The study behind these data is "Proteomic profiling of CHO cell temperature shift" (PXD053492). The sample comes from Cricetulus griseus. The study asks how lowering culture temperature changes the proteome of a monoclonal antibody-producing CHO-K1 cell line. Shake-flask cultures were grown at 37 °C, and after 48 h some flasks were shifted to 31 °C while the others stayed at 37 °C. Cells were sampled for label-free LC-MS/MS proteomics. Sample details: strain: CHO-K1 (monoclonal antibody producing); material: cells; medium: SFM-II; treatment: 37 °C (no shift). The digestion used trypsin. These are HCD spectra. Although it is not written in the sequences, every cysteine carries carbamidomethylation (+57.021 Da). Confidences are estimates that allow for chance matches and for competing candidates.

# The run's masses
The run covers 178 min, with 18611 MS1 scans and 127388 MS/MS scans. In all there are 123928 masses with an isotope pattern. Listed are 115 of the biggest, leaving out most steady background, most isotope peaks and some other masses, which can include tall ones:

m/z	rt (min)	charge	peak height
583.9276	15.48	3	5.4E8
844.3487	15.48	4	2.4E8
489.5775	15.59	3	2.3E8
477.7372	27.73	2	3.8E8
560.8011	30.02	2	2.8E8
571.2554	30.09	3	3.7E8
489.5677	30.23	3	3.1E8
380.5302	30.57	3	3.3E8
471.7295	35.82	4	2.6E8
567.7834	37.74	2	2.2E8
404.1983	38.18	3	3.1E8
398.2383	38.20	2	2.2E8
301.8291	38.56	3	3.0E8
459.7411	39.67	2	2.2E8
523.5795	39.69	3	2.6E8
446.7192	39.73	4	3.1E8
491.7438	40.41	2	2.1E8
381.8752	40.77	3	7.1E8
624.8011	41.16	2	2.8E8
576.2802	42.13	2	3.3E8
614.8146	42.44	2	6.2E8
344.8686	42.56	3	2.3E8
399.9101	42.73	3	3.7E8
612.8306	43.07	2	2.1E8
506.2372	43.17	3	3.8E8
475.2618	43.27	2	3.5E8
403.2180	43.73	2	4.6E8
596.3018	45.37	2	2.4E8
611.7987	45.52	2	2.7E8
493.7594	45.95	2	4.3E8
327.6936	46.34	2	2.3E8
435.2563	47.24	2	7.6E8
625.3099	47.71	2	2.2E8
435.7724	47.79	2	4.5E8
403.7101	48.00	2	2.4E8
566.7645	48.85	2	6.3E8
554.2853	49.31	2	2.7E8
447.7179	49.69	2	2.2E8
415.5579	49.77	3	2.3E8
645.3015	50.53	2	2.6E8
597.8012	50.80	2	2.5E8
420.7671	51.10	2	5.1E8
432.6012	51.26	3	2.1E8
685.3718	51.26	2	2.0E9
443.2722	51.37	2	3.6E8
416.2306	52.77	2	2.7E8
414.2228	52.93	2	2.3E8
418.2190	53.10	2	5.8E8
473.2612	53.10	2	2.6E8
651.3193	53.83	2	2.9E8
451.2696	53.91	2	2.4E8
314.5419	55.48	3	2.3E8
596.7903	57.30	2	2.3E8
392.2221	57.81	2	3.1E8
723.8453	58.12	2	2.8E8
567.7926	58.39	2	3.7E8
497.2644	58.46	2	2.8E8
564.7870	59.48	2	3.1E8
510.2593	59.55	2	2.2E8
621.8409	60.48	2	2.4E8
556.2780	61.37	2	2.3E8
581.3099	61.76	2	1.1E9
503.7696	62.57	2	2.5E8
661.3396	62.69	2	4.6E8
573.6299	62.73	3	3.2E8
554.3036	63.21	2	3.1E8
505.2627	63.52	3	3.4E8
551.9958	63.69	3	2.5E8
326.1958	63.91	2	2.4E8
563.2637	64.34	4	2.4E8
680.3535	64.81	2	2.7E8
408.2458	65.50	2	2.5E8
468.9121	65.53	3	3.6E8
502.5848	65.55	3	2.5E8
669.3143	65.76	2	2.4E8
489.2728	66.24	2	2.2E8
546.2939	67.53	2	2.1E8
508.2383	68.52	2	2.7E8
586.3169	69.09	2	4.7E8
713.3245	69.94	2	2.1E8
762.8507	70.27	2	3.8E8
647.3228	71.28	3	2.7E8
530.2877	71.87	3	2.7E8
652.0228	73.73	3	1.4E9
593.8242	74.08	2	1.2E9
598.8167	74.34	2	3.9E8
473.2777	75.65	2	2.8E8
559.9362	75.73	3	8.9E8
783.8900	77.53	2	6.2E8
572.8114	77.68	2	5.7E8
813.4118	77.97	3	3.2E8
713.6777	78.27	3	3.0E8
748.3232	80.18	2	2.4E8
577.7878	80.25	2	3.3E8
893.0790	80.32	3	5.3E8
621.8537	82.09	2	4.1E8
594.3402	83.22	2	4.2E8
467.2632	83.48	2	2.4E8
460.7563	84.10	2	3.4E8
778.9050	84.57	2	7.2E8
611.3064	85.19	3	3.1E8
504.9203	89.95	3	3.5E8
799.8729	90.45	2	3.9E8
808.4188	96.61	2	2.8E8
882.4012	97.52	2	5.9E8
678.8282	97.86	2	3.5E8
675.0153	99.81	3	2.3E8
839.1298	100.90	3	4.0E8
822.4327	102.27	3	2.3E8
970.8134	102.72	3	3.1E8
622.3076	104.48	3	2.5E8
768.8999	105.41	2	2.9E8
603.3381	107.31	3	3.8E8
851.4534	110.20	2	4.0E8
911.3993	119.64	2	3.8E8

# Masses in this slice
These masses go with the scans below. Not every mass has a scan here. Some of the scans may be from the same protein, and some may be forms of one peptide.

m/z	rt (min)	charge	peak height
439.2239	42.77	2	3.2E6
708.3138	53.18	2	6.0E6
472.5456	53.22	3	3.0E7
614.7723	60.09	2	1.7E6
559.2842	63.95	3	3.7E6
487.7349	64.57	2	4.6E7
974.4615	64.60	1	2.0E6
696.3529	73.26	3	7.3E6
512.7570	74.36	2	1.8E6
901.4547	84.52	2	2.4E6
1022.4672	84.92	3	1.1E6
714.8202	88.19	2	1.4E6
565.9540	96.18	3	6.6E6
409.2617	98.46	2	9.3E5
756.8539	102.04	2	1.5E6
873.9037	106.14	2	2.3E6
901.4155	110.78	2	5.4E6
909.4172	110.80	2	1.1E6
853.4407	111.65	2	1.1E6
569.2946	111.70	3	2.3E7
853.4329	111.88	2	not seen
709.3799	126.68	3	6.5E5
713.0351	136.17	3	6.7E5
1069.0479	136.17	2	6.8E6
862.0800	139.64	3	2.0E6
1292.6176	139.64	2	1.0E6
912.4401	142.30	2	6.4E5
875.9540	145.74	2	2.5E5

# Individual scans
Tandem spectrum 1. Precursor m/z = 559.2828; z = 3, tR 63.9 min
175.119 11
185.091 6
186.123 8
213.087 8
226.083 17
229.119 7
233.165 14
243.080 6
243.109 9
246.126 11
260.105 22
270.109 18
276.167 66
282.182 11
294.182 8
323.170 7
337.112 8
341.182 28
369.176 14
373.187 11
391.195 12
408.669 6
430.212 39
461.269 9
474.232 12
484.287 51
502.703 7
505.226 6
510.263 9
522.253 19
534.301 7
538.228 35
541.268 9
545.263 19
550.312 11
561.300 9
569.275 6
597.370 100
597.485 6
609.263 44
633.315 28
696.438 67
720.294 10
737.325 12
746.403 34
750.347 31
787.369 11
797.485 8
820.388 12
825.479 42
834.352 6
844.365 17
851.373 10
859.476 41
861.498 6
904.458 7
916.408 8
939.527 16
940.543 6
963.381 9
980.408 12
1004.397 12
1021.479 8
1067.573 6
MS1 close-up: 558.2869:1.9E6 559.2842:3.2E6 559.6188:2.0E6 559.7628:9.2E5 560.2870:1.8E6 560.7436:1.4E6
Best hit: IRVDIVENQAM(+15.99)DTR (almost certain)
From: Glutathione S-transferase Mu 4 (H671_1g2857, A0A061IJC4)
Labelled peaks: y1 = 175.12, DI internal = 229.12, NQ internal = 243.11, y2 = 276.17, y3-H2O = 373.19, y3 = 391.20, y4-CH4SO = 474.23, b4 = 484.29, b9²⁺ = 534.30, y4 = 538.23, y5-CH4SO = 545.26, b10-NH3²⁺ = 561.30, b5 = 597.37, y5 = 609.26, b6 = 696.44, y6-NH3 = 720.29, y6 = 737.33, y7-CH4SO = 787.37, a7 = 797.49, b7 = 825.48, y7-NH3 = 834.35, y7 = 851.37, y8-CH4SO = 916.41, b8 = 939.53, y8-NH3 = 963.38, y8 = 980.41, b9 = 1067.57

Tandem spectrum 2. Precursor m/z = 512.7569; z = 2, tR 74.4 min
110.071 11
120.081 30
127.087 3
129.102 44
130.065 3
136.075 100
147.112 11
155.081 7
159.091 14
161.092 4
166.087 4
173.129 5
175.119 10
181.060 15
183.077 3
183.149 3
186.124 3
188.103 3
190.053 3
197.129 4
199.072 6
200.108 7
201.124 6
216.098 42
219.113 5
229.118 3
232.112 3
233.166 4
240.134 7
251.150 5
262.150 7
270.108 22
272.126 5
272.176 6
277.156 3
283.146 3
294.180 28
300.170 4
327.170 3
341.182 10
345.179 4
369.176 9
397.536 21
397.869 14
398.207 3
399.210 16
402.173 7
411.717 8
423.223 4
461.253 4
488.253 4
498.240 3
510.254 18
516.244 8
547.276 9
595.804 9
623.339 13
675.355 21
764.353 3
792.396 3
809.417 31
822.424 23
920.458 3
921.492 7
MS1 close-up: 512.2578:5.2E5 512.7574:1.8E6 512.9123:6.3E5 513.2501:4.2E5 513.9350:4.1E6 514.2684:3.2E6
Best hit: SQWLSEKF (almost certain)
From: Glutathione S-transferase Mu 4 (H671_1g2857, A0A061IJC4)
Labelled peaks: imm(F) = 120.08, imm(W) = 159.09, y1 = 166.09, a2 = 188.10, b2-NH3 = 199.07, b2 = 216.10, y2-NH3 = 277.16, y2 = 294.18, SEK internal = 345.18, b3 = 402.17, y3 = 423.22, y4 = 510.25, WLSE internal = 516.24, y5 = 623.34, y6-NH3 = 792.40, y6 = 809.42, y7-NH3 = 920.46

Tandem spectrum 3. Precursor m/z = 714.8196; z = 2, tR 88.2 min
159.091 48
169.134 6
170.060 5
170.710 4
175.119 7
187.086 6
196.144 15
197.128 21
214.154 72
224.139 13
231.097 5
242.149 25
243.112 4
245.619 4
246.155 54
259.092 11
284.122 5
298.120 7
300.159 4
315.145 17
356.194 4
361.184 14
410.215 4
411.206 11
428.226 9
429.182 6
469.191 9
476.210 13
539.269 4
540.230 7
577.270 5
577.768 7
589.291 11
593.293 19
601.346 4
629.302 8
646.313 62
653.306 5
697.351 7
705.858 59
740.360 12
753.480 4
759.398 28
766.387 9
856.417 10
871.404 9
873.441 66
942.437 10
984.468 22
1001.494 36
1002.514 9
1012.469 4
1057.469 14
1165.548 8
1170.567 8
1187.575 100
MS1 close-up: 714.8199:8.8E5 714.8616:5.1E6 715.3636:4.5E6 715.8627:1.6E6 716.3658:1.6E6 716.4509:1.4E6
Best hit: EELDAMFPEGYK (highly likely)
From: Splicing factor 3B subunit 1 (Sf3b1, G3HL16)
Labelled peaks: a2 = 231.10, b2 = 259.09, b4-H2O = 469.19, b5-H2O = 540.23, y10-NH3²⁺ = 577.27, y10-NH3²⁺+i = 577.77, y5 = 593.29, y6 = 740.36, y7 = 871.40, y8 = 942.44, y9 = 1057.47, y10 = 1170.57

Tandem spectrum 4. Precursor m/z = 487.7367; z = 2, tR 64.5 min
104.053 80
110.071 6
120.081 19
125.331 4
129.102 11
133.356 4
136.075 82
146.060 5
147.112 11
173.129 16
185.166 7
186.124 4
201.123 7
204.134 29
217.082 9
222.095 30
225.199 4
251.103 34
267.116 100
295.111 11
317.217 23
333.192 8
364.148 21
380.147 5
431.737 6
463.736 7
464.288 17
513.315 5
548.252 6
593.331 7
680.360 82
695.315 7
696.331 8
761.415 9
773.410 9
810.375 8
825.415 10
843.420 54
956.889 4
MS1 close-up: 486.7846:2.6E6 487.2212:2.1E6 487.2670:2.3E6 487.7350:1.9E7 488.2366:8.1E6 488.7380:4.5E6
Best hit: MYSEFLGK (almost certain)
From: Glutathione S-transferase Mu 4 (H671_1g2857, A0A061IJC4)
Labelled peaks: imm(M) = 104.05, imm(F) = 120.08, y1-H2O = 129.10, imm(Y) = 136.08, y1 = 147.11, y2-H2O = 186.12, y2 = 204.13, SE internal = 217.08, YS internal = 251.10, a2 = 267.12, b2 = 295.11, y3 = 317.22, SEF internal = 364.15, YSE internal = 380.15, y4 = 464.29, y5 = 593.33, y6 = 680.36, y7-H2O = 825.42, y7 = 843.42

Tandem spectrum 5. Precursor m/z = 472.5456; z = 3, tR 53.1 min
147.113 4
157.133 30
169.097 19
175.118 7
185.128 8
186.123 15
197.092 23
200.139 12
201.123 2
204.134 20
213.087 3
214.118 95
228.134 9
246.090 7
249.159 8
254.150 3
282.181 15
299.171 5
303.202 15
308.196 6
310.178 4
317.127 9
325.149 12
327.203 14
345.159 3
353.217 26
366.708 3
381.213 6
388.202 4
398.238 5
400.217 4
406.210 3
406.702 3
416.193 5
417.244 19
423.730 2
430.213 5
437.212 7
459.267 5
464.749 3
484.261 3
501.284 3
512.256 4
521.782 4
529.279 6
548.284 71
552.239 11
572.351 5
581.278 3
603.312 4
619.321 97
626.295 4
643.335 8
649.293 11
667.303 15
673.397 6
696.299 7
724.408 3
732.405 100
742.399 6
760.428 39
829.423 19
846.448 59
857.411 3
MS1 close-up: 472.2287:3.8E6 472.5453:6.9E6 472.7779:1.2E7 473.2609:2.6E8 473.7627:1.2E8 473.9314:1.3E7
Best hit: KYTMGDAPDFDR (highly likely)
From: Glutathione S-transferase Mu 4 (H671_1g2857, A0A061IJC4)
Labelled peaks: y1 = 175.12, y5²⁺ = 325.15, y3 = 437.21, y4 = 552.24, b5 = 581.28, y5 = 649.29, b6 = 696.30
Probably co-isolated: VNLAMNVGK/2 at m/z 473.26, with y1 = 147.11, y2 = 204.13, b2 = 214.12, y3 = 303.20, b3 = 327.20, b4 = 398.24, y4 = 417.24, b5 = 529.28, y5 = 548.28, y6 = 619.32, y7 = 732.41, y8 = 846.45

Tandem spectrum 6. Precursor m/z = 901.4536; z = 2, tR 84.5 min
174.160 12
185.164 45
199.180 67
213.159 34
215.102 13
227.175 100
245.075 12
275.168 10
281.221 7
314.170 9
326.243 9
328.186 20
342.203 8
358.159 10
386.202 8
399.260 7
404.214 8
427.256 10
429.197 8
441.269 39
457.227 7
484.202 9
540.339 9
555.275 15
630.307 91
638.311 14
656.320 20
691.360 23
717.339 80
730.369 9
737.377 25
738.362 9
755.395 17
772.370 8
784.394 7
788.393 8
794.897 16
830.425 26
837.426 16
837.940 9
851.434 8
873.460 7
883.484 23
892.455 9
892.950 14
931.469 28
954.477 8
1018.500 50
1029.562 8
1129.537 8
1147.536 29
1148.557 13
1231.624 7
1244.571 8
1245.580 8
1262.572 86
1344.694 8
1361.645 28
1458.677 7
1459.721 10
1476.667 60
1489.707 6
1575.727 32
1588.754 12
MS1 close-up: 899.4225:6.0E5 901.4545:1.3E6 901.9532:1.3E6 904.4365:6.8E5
Best hit: LLVDVDESTLSPEEQK (almost certain)
From: Splicing factor 3B subunit 1 (Sf3b1, G3HL16)
Labelled peaks: LV-CO internal = 185.16, a2 = 199.18, LV internal = 213.16, VD internal = 215.10, b2 = 227.18, DE internal = 245.08, y2 = 275.17, VDV internal = 314.17, b3 = 326.24, LVD internal = 328.19, y3-H2O = 386.20, y3 = 404.21, LVDV internal = 427.26, VDVD internal = 429.20, b4 = 441.27, y8-H2O²⁺ = 457.23, PEEQ internal = 484.20, b5 = 540.34, y5 = 630.31, y6 = 717.34, y7 = 830.43, parent-H2O²⁺ = 892.46, parent-NH3²⁺ = 892.95, y8 = 931.47, b9-H2O = 954.48, y9 = 1018.50, y10-H2O = 1129.54, y10 = 1147.54, y11-H2O = 1244.57, y11-H2O+i = 1245.58, y11 = 1262.57, y12 = 1361.65, y13 = 1476.67, y14 = 1575.73

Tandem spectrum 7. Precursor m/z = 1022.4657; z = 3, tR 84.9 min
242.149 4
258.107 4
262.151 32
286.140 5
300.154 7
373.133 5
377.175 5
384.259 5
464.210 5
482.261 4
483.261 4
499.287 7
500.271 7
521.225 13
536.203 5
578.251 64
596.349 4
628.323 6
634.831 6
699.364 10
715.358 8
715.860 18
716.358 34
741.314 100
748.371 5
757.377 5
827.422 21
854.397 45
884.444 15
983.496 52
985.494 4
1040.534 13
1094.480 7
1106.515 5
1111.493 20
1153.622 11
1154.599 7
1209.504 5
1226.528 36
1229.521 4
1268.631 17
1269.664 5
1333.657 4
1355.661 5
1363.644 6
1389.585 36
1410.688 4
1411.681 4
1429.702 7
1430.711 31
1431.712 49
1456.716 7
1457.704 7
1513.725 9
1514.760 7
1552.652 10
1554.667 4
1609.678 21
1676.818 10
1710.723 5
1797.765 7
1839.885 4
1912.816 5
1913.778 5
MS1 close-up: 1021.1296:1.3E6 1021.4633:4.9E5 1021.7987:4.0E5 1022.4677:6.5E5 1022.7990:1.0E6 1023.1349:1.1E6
Best hit: KAALDEAQGVGLDSTGYYDQEIYGGSDSR (almost certain)
From: Splicing factor 3B subunit 1 (Sf3b1, G3HL16)
Labelled peaks: QE internal = 258.11, y2 = 262.15, GLD internal = 286.14, ALD internal = 300.15, DQE internal = 373.13, y3 = 377.18, b4 = 384.26, y4 = 464.21, b5-NH3 = 482.26, b10-H2O²⁺ = 483.26, b5 = 499.29, y5 = 521.23, y6 = 578.25, b6 = 628.32, b13²⁺ = 634.83, b7 = 699.36, y7 = 741.31, b16-H2O²⁺ = 748.37, b16²⁺ = 757.38, b8 = 827.42, y8 = 854.40, b9 = 884.44, b10 = 983.50, b11 = 1040.53, y10-NH3 = 1094.48, b21²⁺ = 1106.52, y10 = 1111.49, b12 = 1153.62, y11-NH3 = 1209.50, y11 = 1226.53, b13 = 1268.63, b14 = 1355.66, y12 = 1389.59, b15 = 1456.72, b16 = 1513.73, y13 = 1552.65, y14 = 1609.68, b17 = 1676.82, y15 = 1710.72, y16 = 1797.77, b18 = 1839.89, y17 = 1912.82

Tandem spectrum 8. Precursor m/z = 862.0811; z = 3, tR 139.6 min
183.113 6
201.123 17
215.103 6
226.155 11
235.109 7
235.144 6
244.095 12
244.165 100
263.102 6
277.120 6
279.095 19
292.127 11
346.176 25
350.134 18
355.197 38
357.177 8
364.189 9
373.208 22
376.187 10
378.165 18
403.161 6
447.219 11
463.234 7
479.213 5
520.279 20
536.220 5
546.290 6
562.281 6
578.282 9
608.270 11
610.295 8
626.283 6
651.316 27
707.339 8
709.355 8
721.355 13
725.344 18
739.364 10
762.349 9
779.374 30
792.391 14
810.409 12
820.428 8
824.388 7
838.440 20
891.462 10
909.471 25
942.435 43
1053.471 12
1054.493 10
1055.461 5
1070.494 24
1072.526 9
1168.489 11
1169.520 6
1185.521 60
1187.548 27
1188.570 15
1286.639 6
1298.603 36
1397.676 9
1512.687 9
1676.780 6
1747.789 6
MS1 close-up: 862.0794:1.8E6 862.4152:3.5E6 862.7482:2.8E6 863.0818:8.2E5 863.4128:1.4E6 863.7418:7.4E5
Best hit: VTYVDFLAYDVLDQYQMFEPK (almost certain)
From: Glutathione S-transferase Mu 4 (H671_1g2857, A0A061IJC4)
Labelled peaks: b2-H2O = 183.11, b2 = 201.12, VD internal = 215.10, y2-H2O = 226.16, AY internal = 235.11, DQ internal = 244.10, y2 = 244.17, DF internal = 263.10, FE internal = 277.12, YD internal = 279.10, QY internal = 292.13, b3-H2O = 346.18, AYD internal = 350.13, y3-H2O = 355.20, LDQ internal = 357.18, b3 = 364.19, y3 = 373.21, DFL internal = 376.19, YVD internal = 378.17, TYVD internal = 479.21, y4 = 520.28, QMFE internal = 536.22, b5 = 578.28, y5 = 651.32, b6-H2O = 707.34, b6 = 725.34, y6-NH3 = 762.35, y6 = 779.37, b7-H2O = 820.43, b7 = 838.44, b8-H2O = 891.46, b8 = 909.47, y7 = 942.44, y8-NH3 = 1053.47, y8 = 1070.49, b9 = 1072.53, y9-NH3 = 1168.49, y9 = 1185.52, b10 = 1187.55, b11 = 1286.64, y10 = 1298.60, y11 = 1397.68, y12 = 1512.69

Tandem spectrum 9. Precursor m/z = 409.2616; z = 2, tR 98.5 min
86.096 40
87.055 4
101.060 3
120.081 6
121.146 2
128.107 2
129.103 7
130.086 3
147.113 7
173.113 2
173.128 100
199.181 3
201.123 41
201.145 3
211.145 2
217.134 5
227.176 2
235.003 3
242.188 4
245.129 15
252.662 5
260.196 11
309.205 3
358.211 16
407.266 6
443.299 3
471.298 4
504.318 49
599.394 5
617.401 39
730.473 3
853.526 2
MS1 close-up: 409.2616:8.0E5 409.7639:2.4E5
Best hit: SLLPFLK (almost certain)
From: Splicing factor 3B subunit 1 (Sf3b1, G3HL16)
Labelled peaks: imm(L/I) = 86.10, imm(F) = 120.08, y1-H2O = 129.10, y1-NH3 = 130.09, y1 = 147.11, a2 = 173.13, LL-CO internal = 199.18, b2 = 201.12, LP internal = 211.15, PF-CO internal = 217.13, LL internal = 227.18, y2-H2O = 242.19, PF internal = 245.13, y4²⁺ = 252.66, y2 = 260.20, y5²⁺ = 309.21, LPF internal = 358.21, y3 = 407.27, LLPF internal = 471.30, y4 = 504.32, y5 = 617.40

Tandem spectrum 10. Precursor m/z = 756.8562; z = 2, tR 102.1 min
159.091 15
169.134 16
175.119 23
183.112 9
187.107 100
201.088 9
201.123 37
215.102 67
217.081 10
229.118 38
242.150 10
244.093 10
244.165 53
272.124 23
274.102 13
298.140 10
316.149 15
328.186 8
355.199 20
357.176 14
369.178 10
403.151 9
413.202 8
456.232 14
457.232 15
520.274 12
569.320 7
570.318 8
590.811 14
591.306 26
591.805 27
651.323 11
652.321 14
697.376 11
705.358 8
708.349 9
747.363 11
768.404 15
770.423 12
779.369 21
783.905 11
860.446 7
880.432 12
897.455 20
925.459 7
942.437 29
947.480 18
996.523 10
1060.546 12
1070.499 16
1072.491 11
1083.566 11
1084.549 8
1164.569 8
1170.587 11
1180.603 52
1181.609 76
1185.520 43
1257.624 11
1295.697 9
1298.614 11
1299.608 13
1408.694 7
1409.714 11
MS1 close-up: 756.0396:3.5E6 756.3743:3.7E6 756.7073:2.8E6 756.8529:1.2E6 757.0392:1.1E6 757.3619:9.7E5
Relative to scan 8, the neutral mass is about 1071.52 Da lighter. Shared peaks include that scan's y2, y4, y5, y6, y7, y8, y9 and y10.
Best hit: DVLDQYQMFEPK (almost certain)
From: Glutathione S-transferase Mu 4 (H671_1g2857, A0A061IJC4)
Labelled peaks: a2 = 187.11, b2 = 215.10, y2 = 244.17, b3 = 328.19, y3-H2O = 355.20, LDQ internal = 357.18, y4 = 520.27, y5 = 651.32, y6 = 779.37, y7 = 942.44, y8 = 1070.50, y9 = 1185.52, y10 = 1298.61, y10+i = 1299.61

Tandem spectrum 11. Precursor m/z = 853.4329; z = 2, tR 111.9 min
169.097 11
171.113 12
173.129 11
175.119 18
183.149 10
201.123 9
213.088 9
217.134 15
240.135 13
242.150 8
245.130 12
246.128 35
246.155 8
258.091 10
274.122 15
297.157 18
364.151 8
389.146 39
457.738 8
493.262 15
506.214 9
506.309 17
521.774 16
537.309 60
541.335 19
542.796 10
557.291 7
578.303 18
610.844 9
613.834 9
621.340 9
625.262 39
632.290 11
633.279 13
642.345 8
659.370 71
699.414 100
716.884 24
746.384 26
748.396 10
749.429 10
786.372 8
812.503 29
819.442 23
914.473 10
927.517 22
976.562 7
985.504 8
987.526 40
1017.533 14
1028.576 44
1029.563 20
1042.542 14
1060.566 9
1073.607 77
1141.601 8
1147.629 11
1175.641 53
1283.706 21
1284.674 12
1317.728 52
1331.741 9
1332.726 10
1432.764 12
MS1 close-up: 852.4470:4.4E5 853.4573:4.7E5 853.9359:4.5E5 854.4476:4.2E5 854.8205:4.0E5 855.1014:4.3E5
Best hit: CLDPFPNLKDFLAR (highly likely)
From: Glutathione S-transferase Mu 4 (H671_1g2857, A0A061IJC4)
Labelled peaks: y1 = 175.12, a2 = 246.13, y2 = 246.16, b2 = 274.12, b3 = 389.15, y4 = 506.31, y9²⁺ = 537.31, y10²⁺ = 610.84, y5 = 621.34, b5 = 633.28, y11²⁺ = 659.37, y12²⁺ = 716.88, y6 = 749.43, y8 = 976.56, y9 = 1073.61, y11 = 1317.73, y12 = 1432.76

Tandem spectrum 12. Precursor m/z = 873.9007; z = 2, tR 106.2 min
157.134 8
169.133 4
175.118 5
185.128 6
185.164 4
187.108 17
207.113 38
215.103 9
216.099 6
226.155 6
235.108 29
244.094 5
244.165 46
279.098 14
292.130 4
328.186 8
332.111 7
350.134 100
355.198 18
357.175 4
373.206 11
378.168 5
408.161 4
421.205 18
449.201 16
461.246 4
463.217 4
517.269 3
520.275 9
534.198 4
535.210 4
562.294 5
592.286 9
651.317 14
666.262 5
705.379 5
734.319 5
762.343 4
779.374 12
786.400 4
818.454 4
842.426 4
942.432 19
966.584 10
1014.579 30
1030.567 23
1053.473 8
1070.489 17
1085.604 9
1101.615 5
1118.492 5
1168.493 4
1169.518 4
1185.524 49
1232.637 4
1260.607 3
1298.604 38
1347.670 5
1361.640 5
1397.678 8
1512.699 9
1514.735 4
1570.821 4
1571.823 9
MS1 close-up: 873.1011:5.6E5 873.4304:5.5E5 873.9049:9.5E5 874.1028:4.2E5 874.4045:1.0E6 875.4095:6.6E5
Relative to scan 10, the neutral mass is about 234.09 Da heavier. Recurring here: scan 10's y2, y4, y5, y6, y7, y8, y9 and y10. Shifted by that mass: that scan's b2 to 449.20 (b4 here).
Best hit: AYDVLDQYQMFEPK (almost certain)
From: Glutathione S-transferase Mu 4 (H671_1g2857, A0A061IJC4)
Labelled peaks: DV-CO internal = 187.11, a2 = 207.11, DV internal = 215.10, DQ-CO internal = 216.10, y2-H2O = 226.16, b2 = 235.11, DQ internal = 244.09, y2 = 244.17, YD internal = 279.10, QY internal = 292.13, DVL internal = 328.19, b3 = 350.13, y3-H2O = 355.20, LDQ internal = 357.18, y3 = 373.21, YDV internal = 378.17, MFE internal = 408.16, a4 = 421.21, b4 = 449.20, y4 = 520.28, DQYQ internal = 535.21, b5 = 562.29, y5 = 651.32, y6-NH3 = 762.34, y6 = 779.37, y7 = 942.43, y8-NH3 = 1053.47, y8 = 1070.49, y9-NH3 = 1168.49, y9 = 1185.52, y10 = 1298.60, y11 = 1397.68, y12 = 1512.70

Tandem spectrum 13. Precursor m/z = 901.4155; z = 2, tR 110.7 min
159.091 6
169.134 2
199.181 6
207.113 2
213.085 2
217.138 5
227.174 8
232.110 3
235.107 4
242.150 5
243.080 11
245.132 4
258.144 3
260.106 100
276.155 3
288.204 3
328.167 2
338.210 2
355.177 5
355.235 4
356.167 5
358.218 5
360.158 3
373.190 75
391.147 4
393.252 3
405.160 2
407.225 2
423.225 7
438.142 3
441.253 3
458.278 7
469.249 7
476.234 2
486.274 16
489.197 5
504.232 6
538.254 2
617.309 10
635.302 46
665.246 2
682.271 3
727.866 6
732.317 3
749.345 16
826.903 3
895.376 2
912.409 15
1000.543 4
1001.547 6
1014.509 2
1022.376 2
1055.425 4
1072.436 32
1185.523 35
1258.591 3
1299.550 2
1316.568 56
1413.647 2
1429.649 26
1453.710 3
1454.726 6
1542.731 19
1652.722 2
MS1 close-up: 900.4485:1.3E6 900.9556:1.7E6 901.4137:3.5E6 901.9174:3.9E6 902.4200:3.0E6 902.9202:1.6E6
Best hit: MQLIMLCYNPDFEK (almost certain)
From: Glutathione S-transferase Mu 4 (H671_1g2857, A0A061IJC4)
Labelled peaks: LI-CO internal = 199.18, PD internal = 213.09, IM-CO internal = 217.14, LI internal = 227.17, a2 = 232.11, QL internal = 242.15, b2-NH3 = 243.08, IM internal = 245.13, y2-H2O = 258.14, b2 = 260.11, y2 = 276.16, b3-H2O = 355.18, QLI internal = 355.24, b3-NH3 = 356.17, LIM internal = 358.22, PDF internal = 360.16, b3 = 373.19, MLC internal = 405.16, y3 = 423.23, CYN internal = 438.14, a4 = 458.28, b4-NH3 = 469.25, b4 = 486.27, PDFE internal = 489.20, y4 = 538.25, b5 = 617.31, y5 = 635.30, y6-NH3 = 732.32, y6 = 749.35, y7-NH3 = 895.38, y7 = 912.41, y8 = 1072.44, y9 = 1185.52, y10 = 1316.57, y11 = 1429.65, y12 = 1542.73

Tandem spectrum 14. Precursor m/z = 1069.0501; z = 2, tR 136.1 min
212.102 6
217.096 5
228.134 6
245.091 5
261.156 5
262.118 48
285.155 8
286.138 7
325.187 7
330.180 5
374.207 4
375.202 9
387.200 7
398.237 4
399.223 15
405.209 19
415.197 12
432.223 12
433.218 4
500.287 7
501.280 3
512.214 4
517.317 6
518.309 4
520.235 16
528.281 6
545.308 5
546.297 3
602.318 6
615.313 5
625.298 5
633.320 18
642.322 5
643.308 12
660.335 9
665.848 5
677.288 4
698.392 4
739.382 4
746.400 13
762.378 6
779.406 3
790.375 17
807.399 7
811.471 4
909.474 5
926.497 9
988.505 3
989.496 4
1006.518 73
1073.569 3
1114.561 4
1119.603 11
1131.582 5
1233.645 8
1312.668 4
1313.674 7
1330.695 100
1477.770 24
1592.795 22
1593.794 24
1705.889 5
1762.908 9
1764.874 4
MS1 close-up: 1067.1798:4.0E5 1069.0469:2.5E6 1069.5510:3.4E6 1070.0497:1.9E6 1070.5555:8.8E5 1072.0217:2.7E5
Best hit: FNLGLDFPNLPYLLDGSNK (almost certain)
From: Glutathione S-transferase Mu 4 (H671_1g2857, A0A061IJC4)
Labelled peaks: PN internal = 212.10, NL internal = 228.13, b2-NH3 = 245.09, y2 = 261.16, b2 = 262.12, NLG internal = 285.16, GLD internal = 286.14, PNL internal = 325.19, y3-H2O = 330.18, LPY internal = 374.21, b3 = 375.20, y4-H2O = 387.20, NLGL internal = 398.24, LGLD internal = 399.22, y4 = 405.21, b4-NH3 = 415.20, b4 = 432.22, y5 = 520.24, b5-NH3 = 528.28, b5 = 545.31, PYLLD internal = 602.32, y6-H2O = 615.31, y6 = 633.32, b6-H2O = 642.32, b6-NH3 = 643.31, b6 = 660.34, y12²⁺ = 665.85, y13²⁺ = 739.38, y7 = 746.40, a7 = 779.41, b7-NH3 = 790.38, b7 = 807.40, y8 = 909.47, y9-H2O = 988.51, y9-NH3 = 989.50, y9 = 1006.52, b10-NH3 = 1114.56, y10 = 1119.60, b10 = 1131.58, y11 = 1233.65, y12-NH3 = 1313.67, y12 = 1330.70, y13 = 1477.77, y14 = 1592.80, y14+i = 1593.79, y15 = 1705.89, y16 = 1762.91

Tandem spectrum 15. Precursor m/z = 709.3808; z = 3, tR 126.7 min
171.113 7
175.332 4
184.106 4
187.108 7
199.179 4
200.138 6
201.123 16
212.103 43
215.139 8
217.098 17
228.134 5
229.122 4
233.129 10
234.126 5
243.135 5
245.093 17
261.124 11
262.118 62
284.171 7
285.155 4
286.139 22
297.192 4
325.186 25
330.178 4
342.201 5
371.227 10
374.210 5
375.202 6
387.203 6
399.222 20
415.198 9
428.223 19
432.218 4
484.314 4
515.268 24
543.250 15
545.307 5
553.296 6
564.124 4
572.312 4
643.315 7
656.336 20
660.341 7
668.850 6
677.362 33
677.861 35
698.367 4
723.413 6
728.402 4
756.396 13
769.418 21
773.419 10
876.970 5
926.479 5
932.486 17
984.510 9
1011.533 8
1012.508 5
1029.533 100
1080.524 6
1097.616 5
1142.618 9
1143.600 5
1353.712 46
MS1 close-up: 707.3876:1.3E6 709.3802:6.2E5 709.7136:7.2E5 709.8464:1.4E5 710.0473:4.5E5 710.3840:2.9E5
Best hit: FNLGLDIPNLPYLIDGSHK (almost certain)
From: Glutathione S-transferase Mu 4 (H671_1g2857, A0A061IJC4)
Labelled peaks: LG internal = 171.11, PN-CO internal = 184.11, NL-CO internal = 200.14, PN internal = 212.10, NL internal = 228.13, PY-CO internal = 233.13, a2 = 234.13, b2-NH3 = 245.09, PY internal = 261.12, b2 = 262.12, y2 = 284.17, NLG internal = 285.16, GLD internal = 286.14, IPN internal = 325.19, LDI internal = 342.20, LPY internal = 374.21, b3 = 375.20, LGLD internal = 399.22, b4-NH3 = 415.20, y4 = 428.22, b4 = 432.22, y9²⁺ = 515.27, y5 = 543.25, b5 = 545.31, b6-NH3 = 643.32, y6 = 656.34, b6 = 660.34, y12-NH3²⁺ = 668.85, y12²⁺ = 677.36, y12²⁺+i = 677.86, b7-NH3 = 756.40, y7 = 769.42, b7 = 773.42, y8 = 932.49, b9 = 984.51, y9-H2O = 1011.53, y9-NH3 = 1012.51, y9 = 1029.53, y10 = 1142.62, y12 = 1353.71

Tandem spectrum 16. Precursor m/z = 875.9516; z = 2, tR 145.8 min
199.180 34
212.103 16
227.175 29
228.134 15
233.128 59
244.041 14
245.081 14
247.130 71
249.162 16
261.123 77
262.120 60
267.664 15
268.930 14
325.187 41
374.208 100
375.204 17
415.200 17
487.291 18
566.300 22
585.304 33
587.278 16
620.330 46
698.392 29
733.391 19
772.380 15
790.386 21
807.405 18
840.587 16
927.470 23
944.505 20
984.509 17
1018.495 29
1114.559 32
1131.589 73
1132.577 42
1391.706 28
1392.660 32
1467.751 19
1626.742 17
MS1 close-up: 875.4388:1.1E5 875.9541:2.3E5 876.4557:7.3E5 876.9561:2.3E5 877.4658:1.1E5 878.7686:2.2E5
Against scan 14, the neutral mass is about 386.20 Da lighter. Recurring here: scan 14's b2, b3, b7 and b10. Shifted by that mass: scan 14's y6 to 247.13 (y2 here), y9 to 620.33 (y5 here), y12 to 944.51 (y8 here).
Best hit: FNLGLDFPNLPYLLD (almost certain)
From: Glutathione S-transferase Mu 4 (H671_1g2857, A0A061IJC4)
Labelled peaks: y2 = 247.13, b2 = 262.12, PNL internal = 325.19, LPY internal = 374.21, b3 = 375.20, b4-NH3 = 415.20, LPYL internal = 487.29, PNLPY internal = 585.30, y5 = 620.33, PNLPYL internal = 698.39, b7-NH3 = 790.39, b7 = 807.41, y8 = 944.51, b9 = 1018.50, b10-NH3 = 1114.56, b10 = 1131.59, b12 = 1391.71

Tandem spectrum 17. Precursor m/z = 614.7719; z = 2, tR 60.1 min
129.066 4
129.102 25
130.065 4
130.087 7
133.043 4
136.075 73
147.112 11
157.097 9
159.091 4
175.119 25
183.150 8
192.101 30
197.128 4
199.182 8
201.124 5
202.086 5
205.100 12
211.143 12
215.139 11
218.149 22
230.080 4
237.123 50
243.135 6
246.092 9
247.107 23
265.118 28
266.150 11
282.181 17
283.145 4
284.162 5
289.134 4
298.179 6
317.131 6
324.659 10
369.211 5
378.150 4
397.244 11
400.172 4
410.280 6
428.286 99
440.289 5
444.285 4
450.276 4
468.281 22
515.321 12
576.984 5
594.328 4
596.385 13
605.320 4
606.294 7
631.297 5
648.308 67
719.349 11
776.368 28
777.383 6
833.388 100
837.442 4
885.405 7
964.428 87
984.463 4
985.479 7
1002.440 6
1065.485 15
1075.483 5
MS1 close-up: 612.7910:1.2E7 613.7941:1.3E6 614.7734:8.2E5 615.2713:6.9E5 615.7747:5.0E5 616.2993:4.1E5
Best hit: YTMGGAPNFDR (almost certain)
From: Glutathione S-transferase Mu 4 (H671_1g2857, A0A061IJC4)
Labelled peaks: GA internal = 129.07, imm(Y) = 136.08, y1 = 175.12, a2 = 237.12, MGG internal = 246.09, b2-H2O = 247.11, b2 = 265.12, y5²⁺ = 324.66, b3-H2O = 378.15, y5 = 648.31, y6 = 719.35, y7 = 776.37, y8 = 833.39, y9 = 964.43, y10 = 1065.49

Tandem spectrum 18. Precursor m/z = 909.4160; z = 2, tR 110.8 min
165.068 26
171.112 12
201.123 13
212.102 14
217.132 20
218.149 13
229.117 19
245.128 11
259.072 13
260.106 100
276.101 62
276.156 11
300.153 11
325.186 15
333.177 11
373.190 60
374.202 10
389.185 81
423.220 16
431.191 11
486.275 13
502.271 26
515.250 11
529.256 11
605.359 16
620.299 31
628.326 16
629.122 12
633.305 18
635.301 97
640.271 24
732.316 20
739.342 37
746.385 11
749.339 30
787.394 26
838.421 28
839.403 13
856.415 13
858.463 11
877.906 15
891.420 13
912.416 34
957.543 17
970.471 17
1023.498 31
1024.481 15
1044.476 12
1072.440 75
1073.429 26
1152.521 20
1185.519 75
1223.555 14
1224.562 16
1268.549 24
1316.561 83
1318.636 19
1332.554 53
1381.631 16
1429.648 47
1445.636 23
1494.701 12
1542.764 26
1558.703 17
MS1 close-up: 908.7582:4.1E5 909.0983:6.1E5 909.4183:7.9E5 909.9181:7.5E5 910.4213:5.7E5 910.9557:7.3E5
Relative to scan 13, this peptide measures about 16.00 Da heavier. Shared peaks include scan 13's y3, y5, y6, y7, y8, y9, y10 and y11. Shifted by that mass: scan 13's b2 to 276.10, b3 to 389.19, b4 to 502.27, b5 to 633.31.
Best hit: M(+15.99)QLIMLCYNPDFEK (more likely than not); or MQLIM(+15.99)LCYNPDFEK (less likely)
Positional isomers that this scan does not fully resolve.
From: Glutathione S-transferase Mu 4 (H671_1g2857, A0A061IJC4)
Labelled peaks, taking the likeliest candidate: b2-CH4SO = 212.10, b2-NH3 = 259.07, b2 = 276.10, y2 = 276.16, b3-CH4SO = 325.19, b3 = 389.19, y3 = 423.22, QLIM internal = 486.28, b4 = 502.27, b5 = 633.31, y5 = 635.30, y6-NH3 = 732.32, b6 = 746.39, y6 = 749.34, y7 = 912.42, y8 = 1072.44, y9 = 1185.52, y10 = 1316.56, y11 = 1429.65
Probably co-isolated: IDATQVEVNPFGETAEGQVVCFDAK/3 at m/z 908.76, with y2 = 218.15, b2 = 229.12, b3 = 300.15, y3 = 333.18, b6 = 628.33, y5 = 640.27, y6 = 739.34

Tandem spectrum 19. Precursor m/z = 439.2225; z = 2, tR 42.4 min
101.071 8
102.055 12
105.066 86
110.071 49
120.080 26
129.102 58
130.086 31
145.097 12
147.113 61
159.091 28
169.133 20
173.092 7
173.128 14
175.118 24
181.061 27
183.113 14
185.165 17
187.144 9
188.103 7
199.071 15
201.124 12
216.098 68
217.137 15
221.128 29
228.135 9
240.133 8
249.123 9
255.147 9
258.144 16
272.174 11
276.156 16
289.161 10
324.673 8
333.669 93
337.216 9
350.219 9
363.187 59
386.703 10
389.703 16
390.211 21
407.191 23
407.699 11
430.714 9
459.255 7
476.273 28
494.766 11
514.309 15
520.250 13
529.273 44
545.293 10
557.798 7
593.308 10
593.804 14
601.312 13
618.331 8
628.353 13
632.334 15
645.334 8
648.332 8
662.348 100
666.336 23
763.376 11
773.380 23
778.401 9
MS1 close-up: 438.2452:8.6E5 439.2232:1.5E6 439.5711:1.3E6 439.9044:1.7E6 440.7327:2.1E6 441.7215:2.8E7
Relative to scan 2, the neutral mass is about 147.07 Da lighter. The peaks in common include scan 2's b2. Moved by the same mass: that scan's y2 to 147.11 (y1 here), y3 to 276.16 (y2 here), y4 to 363.19 (y3 here), y5 to 476.27 (y4 here), y6 to 662.35 (y5 here).
Best hit: SQWLSEK (almost certain)
From: Glutathione S-transferase Mu 4 (H671_1g2857, A0A061IJC4)
Labelled peaks: imm(Q) = 101.07, imm(E) = 102.06, y1-H2O = 129.10, y1-NH3 = 130.09, y1 = 147.11, imm(W) = 159.09, a2 = 188.10, b2-NH3 = 199.07, b2 = 216.10, y2-H2O = 258.14, y2 = 276.16, y3 = 363.19, y6-H2O²⁺ = 386.70, parent-NH3²⁺ = 430.71, y4 = 476.27, y5 = 662.35, y6-NH3 = 773.38

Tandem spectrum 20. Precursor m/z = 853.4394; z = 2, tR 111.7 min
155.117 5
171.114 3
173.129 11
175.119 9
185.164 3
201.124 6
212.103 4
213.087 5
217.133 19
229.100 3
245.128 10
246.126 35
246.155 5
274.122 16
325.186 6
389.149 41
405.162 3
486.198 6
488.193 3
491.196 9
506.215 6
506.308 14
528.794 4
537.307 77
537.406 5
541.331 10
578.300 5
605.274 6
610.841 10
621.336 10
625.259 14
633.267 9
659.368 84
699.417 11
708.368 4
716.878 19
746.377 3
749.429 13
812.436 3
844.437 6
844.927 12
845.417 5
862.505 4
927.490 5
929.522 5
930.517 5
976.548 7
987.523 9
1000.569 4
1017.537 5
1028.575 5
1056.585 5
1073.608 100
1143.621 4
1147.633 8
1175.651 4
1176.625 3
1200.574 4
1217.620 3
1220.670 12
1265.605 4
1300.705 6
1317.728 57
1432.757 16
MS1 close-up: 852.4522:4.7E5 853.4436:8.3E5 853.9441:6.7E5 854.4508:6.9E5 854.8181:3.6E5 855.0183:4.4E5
The same precursor as scan 11 and at about the same time. The peaks in common include scan 11's y8, y9, y9²⁺, y10²⁺, y11, y11²⁺, y12 and y12²⁺.
Best hit: CLDPFPNLKDFLAR (almost certain)
From: Glutathione S-transferase Mu 4 (H671_1g2857, A0A061IJC4)
Labelled peaks: y1 = 175.12, PN internal = 212.10, DP internal = 213.09, PF-CO internal = 217.13, PF internal = 245.13, a2 = 246.13, y2 = 246.16, b2 = 274.12, PNL internal = 325.19, b3 = 389.15, b4 = 486.20, y4 = 506.31, y9-NH3²⁺ = 528.79, y9²⁺ = 537.31, a5 = 605.27, y10²⁺ = 610.84, y5 = 621.34, b5 = 633.27, y11²⁺ = 659.37, y12-NH3²⁺ = 708.37, y12²⁺ = 716.88, y6 = 749.43, parent-H2O²⁺ = 844.44, parent-NH3²⁺ = 844.93, y7 = 862.51, y8 = 976.55, y9-NH3 = 1056.59, y9 = 1073.61, b10 = 1200.57, y10 = 1220.67, y11-NH3 = 1300.71, y11 = 1317.73, y12 = 1432.76

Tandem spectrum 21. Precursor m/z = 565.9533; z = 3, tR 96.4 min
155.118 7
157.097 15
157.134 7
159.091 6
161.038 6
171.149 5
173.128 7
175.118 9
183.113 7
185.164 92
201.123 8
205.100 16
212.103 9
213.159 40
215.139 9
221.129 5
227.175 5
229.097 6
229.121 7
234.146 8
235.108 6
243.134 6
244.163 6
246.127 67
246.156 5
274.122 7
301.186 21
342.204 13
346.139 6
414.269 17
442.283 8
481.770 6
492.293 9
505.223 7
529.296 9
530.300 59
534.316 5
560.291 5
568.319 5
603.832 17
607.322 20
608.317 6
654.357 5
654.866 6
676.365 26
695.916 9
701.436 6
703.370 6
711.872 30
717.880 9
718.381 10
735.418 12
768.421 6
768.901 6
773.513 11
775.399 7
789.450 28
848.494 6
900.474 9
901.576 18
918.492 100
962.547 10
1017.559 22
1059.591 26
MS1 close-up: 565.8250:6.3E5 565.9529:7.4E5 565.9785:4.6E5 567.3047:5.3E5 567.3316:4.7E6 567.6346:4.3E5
Best hit: CLDTFPNLKDFVAR (almost certain)
From: Glutathione S-transferase Mu 4 (H671_1g2857, A0A061IJC4)
Labelled peaks: y1 = 175.12, a2 = 246.13, y2 = 246.16, b2 = 274.12, y8²⁺ = 481.77, y4 = 492.29, y9²⁺ = 530.30, y10²⁺ = 603.83, y5 = 607.32, y11²⁺ = 654.36, y12-NH3²⁺ = 703.37, y12²⁺ = 711.87, y6-NH3 = 718.38, y6 = 735.42, y13²⁺ = 768.42, y7 = 848.49, y8 = 962.55, y9 = 1059.59
Probably co-isolated: IVEIFDIGPK/2 at m/z 565.83, with b2 = 213.16, y3 = 301.19, b3 = 342.20, y4 = 414.27, y5 = 529.30, y6 = 676.37, y7 = 789.45, y8 = 918.49, y9 = 1017.56

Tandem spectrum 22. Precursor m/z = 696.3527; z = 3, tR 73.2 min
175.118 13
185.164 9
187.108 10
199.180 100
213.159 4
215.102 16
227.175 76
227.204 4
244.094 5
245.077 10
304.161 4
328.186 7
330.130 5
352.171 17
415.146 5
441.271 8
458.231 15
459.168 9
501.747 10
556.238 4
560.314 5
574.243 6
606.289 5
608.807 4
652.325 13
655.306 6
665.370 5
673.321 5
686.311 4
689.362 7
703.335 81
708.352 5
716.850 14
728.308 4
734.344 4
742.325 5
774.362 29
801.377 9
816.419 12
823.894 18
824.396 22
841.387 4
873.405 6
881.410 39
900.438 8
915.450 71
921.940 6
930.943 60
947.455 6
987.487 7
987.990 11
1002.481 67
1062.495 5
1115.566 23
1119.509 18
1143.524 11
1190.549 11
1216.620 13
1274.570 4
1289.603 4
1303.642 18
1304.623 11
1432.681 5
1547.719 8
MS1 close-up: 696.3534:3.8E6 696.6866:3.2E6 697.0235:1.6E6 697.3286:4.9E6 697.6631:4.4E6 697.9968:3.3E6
Against scan 6, the neutral mass is about 285.14 Da heavier. The peaks in common include that scan's b2 and b4. Moved by the same mass: that scan's y2 to 560.31 (y4 here), y3 to 689.36 (y5 here), y5 to 915.45 (y7 here), y6 to 1002.48 (y8 here), y7 to 1115.57 (y9 here).
Best hit: LLVDVDESTLSPEEQKER (almost certain)
From: Splicing factor 3B subunit 1 (Sf3b1, G3HL16)
Labelled peaks: y1 = 175.12, LV-CO internal = 185.16, VD-CO internal = 187.11, a2 = 199.18, LV internal = 213.16, VD internal = 215.10, b2 = 227.18, DE internal = 245.08, y2 = 304.16, LVD internal = 328.19, DVD internal = 330.13, b4 = 441.27, y7²⁺ = 458.23, DVDE internal = 459.17, y8²⁺ = 501.75, y4 = 560.31, y10²⁺ = 608.81, y11²⁺ = 652.33, y5 = 689.36, y12²⁺ = 716.85, y13²⁺ = 774.36, y6-NH3 = 801.38, y14²⁺ = 823.89, y14²⁺+i = 824.40, y15²⁺ = 881.41, y7 = 915.45, y16-H2O²⁺ = 921.94, y16²⁺ = 930.94, y17²⁺ = 987.49, y17²⁺+i = 987.99, y8 = 1002.48, y9 = 1115.57, y10 = 1216.62, y11 = 1303.64, y12 = 1432.68, y13 = 1547.72

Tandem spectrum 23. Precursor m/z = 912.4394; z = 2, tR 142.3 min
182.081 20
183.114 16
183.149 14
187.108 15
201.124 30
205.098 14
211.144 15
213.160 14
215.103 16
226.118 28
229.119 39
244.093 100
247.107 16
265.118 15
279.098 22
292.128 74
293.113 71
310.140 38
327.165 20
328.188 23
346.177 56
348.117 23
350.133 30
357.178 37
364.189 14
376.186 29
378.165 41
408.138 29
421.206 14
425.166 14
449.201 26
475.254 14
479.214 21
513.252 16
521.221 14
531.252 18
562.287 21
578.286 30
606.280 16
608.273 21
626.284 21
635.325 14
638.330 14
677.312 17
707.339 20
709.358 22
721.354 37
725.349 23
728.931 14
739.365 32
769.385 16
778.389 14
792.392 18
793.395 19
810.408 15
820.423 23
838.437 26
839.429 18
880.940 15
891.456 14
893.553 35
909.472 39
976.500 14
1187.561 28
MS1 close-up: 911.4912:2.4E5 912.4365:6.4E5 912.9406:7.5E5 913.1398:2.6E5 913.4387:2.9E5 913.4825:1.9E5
Compared with scan 8, the neutral mass is about 760.36 Da lighter. The peaks in common include scan 8's b2, b3, b5, b6, b7, b8 and b10. Moved by the same mass: that scan's y7 to 182.08 (y1 here), y8 to 310.14 (y2 here), y9 to 425.17 (y3 here).
Best hit: VTYVDFLAYDVLDQY (almost certain)
From: Glutathione S-transferase Mu 4 (H671_1g2857, A0A061IJC4)
Labelled peaks: y1 = 182.08, b2-H2O = 183.11, b2 = 201.12, y2-H2O = 292.13, y2-NH3 = 293.11, y2 = 310.14, DVL internal = 328.19, b3-H2O = 346.18, AYD internal = 350.13, LDQ internal = 357.18, b3 = 364.19, DFL internal = 376.19, YVD internal = 378.17, y3-NH3 = 408.14, y3 = 425.17, AYDV internal = 449.20, VDFL internal = 475.25, TYVD internal = 479.21, y4-NH3 = 521.22, b5 = 578.29, b6-H2O = 707.34, b6 = 725.35, b7-H2O = 820.42, b7 = 838.44, b8-H2O = 891.46, b8 = 909.47, b10 = 1187.56

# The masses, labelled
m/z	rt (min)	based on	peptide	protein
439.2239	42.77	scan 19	SQWLSEK	Glutathione S-transferase Mu 4 (A0A061IJC4)
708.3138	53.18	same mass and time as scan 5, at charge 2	KYTMGDAPDFDR	Glutathione S-transferase Mu 4 (A0A061IJC4)
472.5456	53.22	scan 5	KYTMGDAPDFDR	Glutathione S-transferase Mu 4 (A0A061IJC4)
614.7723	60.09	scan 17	YTMGGAPNFDR	Glutathione S-transferase Mu 4 (A0A061IJC4)
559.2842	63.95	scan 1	IRVDIVENQAM(+15.99)DTR	Glutathione S-transferase Mu 4 (A0A061IJC4)
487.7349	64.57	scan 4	MYSEFLGK	Glutathione S-transferase Mu 4 (A0A061IJC4)
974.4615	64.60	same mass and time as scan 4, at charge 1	MYSEFLGK	Glutathione S-transferase Mu 4 (A0A061IJC4)
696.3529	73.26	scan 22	LLVDVDESTLSPEEQKER	Sf3b1
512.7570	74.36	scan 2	SQWLSEKF	Glutathione S-transferase Mu 4 (A0A061IJC4)
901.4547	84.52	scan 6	LLVDVDESTLSPEEQK	Sf3b1
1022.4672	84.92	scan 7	KAALDEAQGVGLDSTGYYDQEIYGGSDSR	Sf3b1
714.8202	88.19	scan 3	EELDAMFPEGYK	Sf3b1
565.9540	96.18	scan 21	CLDTFPNLKDFVAR	Glutathione S-transferase Mu 4 (A0A061IJC4)
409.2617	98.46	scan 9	SLLPFLK	Sf3b1
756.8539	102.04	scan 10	DVLDQYQMFEPK	Glutathione S-transferase Mu 4 (A0A061IJC4)
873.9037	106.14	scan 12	AYDVLDQYQMFEPK	Glutathione S-transferase Mu 4 (A0A061IJC4)
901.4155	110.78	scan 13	MQLIMLCYNPDFEK	Glutathione S-transferase Mu 4 (A0A061IJC4)
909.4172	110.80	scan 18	M(+15.99)QLIMLCYNPDFEK (site uncertain)	Glutathione S-transferase Mu 4 (A0A061IJC4)
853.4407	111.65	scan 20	CLDPFPNLKDFLAR	Glutathione S-transferase Mu 4 (A0A061IJC4)
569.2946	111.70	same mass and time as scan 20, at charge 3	CLDPFPNLKDFLAR	Glutathione S-transferase Mu 4 (A0A061IJC4)
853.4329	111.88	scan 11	CLDPFPNLKDFLAR	Glutathione S-transferase Mu 4 (A0A061IJC4)
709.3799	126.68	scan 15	FNLGLDIPNLPYLIDGSHK	Glutathione S-transferase Mu 4 (A0A061IJC4)
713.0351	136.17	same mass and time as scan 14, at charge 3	FNLGLDFPNLPYLLDGSNK	Glutathione S-transferase Mu 4 (A0A061IJC4)
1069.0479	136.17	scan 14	FNLGLDFPNLPYLLDGSNK	Glutathione S-transferase Mu 4 (A0A061IJC4)
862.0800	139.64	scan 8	VTYVDFLAYDVLDQYQMFEPK	Glutathione S-transferase Mu 4 (A0A061IJC4)
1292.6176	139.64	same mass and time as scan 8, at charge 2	VTYVDFLAYDVLDQYQMFEPK	Glutathione S-transferase Mu 4 (A0A061IJC4)
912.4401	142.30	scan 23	VTYVDFLAYDVLDQY	Glutathione S-transferase Mu 4 (A0A061IJC4)
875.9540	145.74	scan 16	FNLGLDFPNLPYLLD	Glutathione S-transferase Mu 4 (A0A061IJC4)

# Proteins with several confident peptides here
- Scans 1, 2, 4, 5, 8, 10, 11, 12, 13, 14, 15, 16, 17, 18, 19, 20, 21 and 23: 16 peptides of Glutathione S-transferase Mu 4 (H671_1g2857, A0A061IJC4). These scans cover residues 44-69, 174-187, 316-327, 353-380, 395-402, 411-445, 579-589 and 597-615 of its 764 residues.
- Scans 3, 6, 7, 9 and 22: 5 peptides of Splicing factor 3B subunit 1 (Sf3b1, G3HL16). These scans cover residues 22-50, 402-413, 478-495 and 643-649 of its 1304 residues.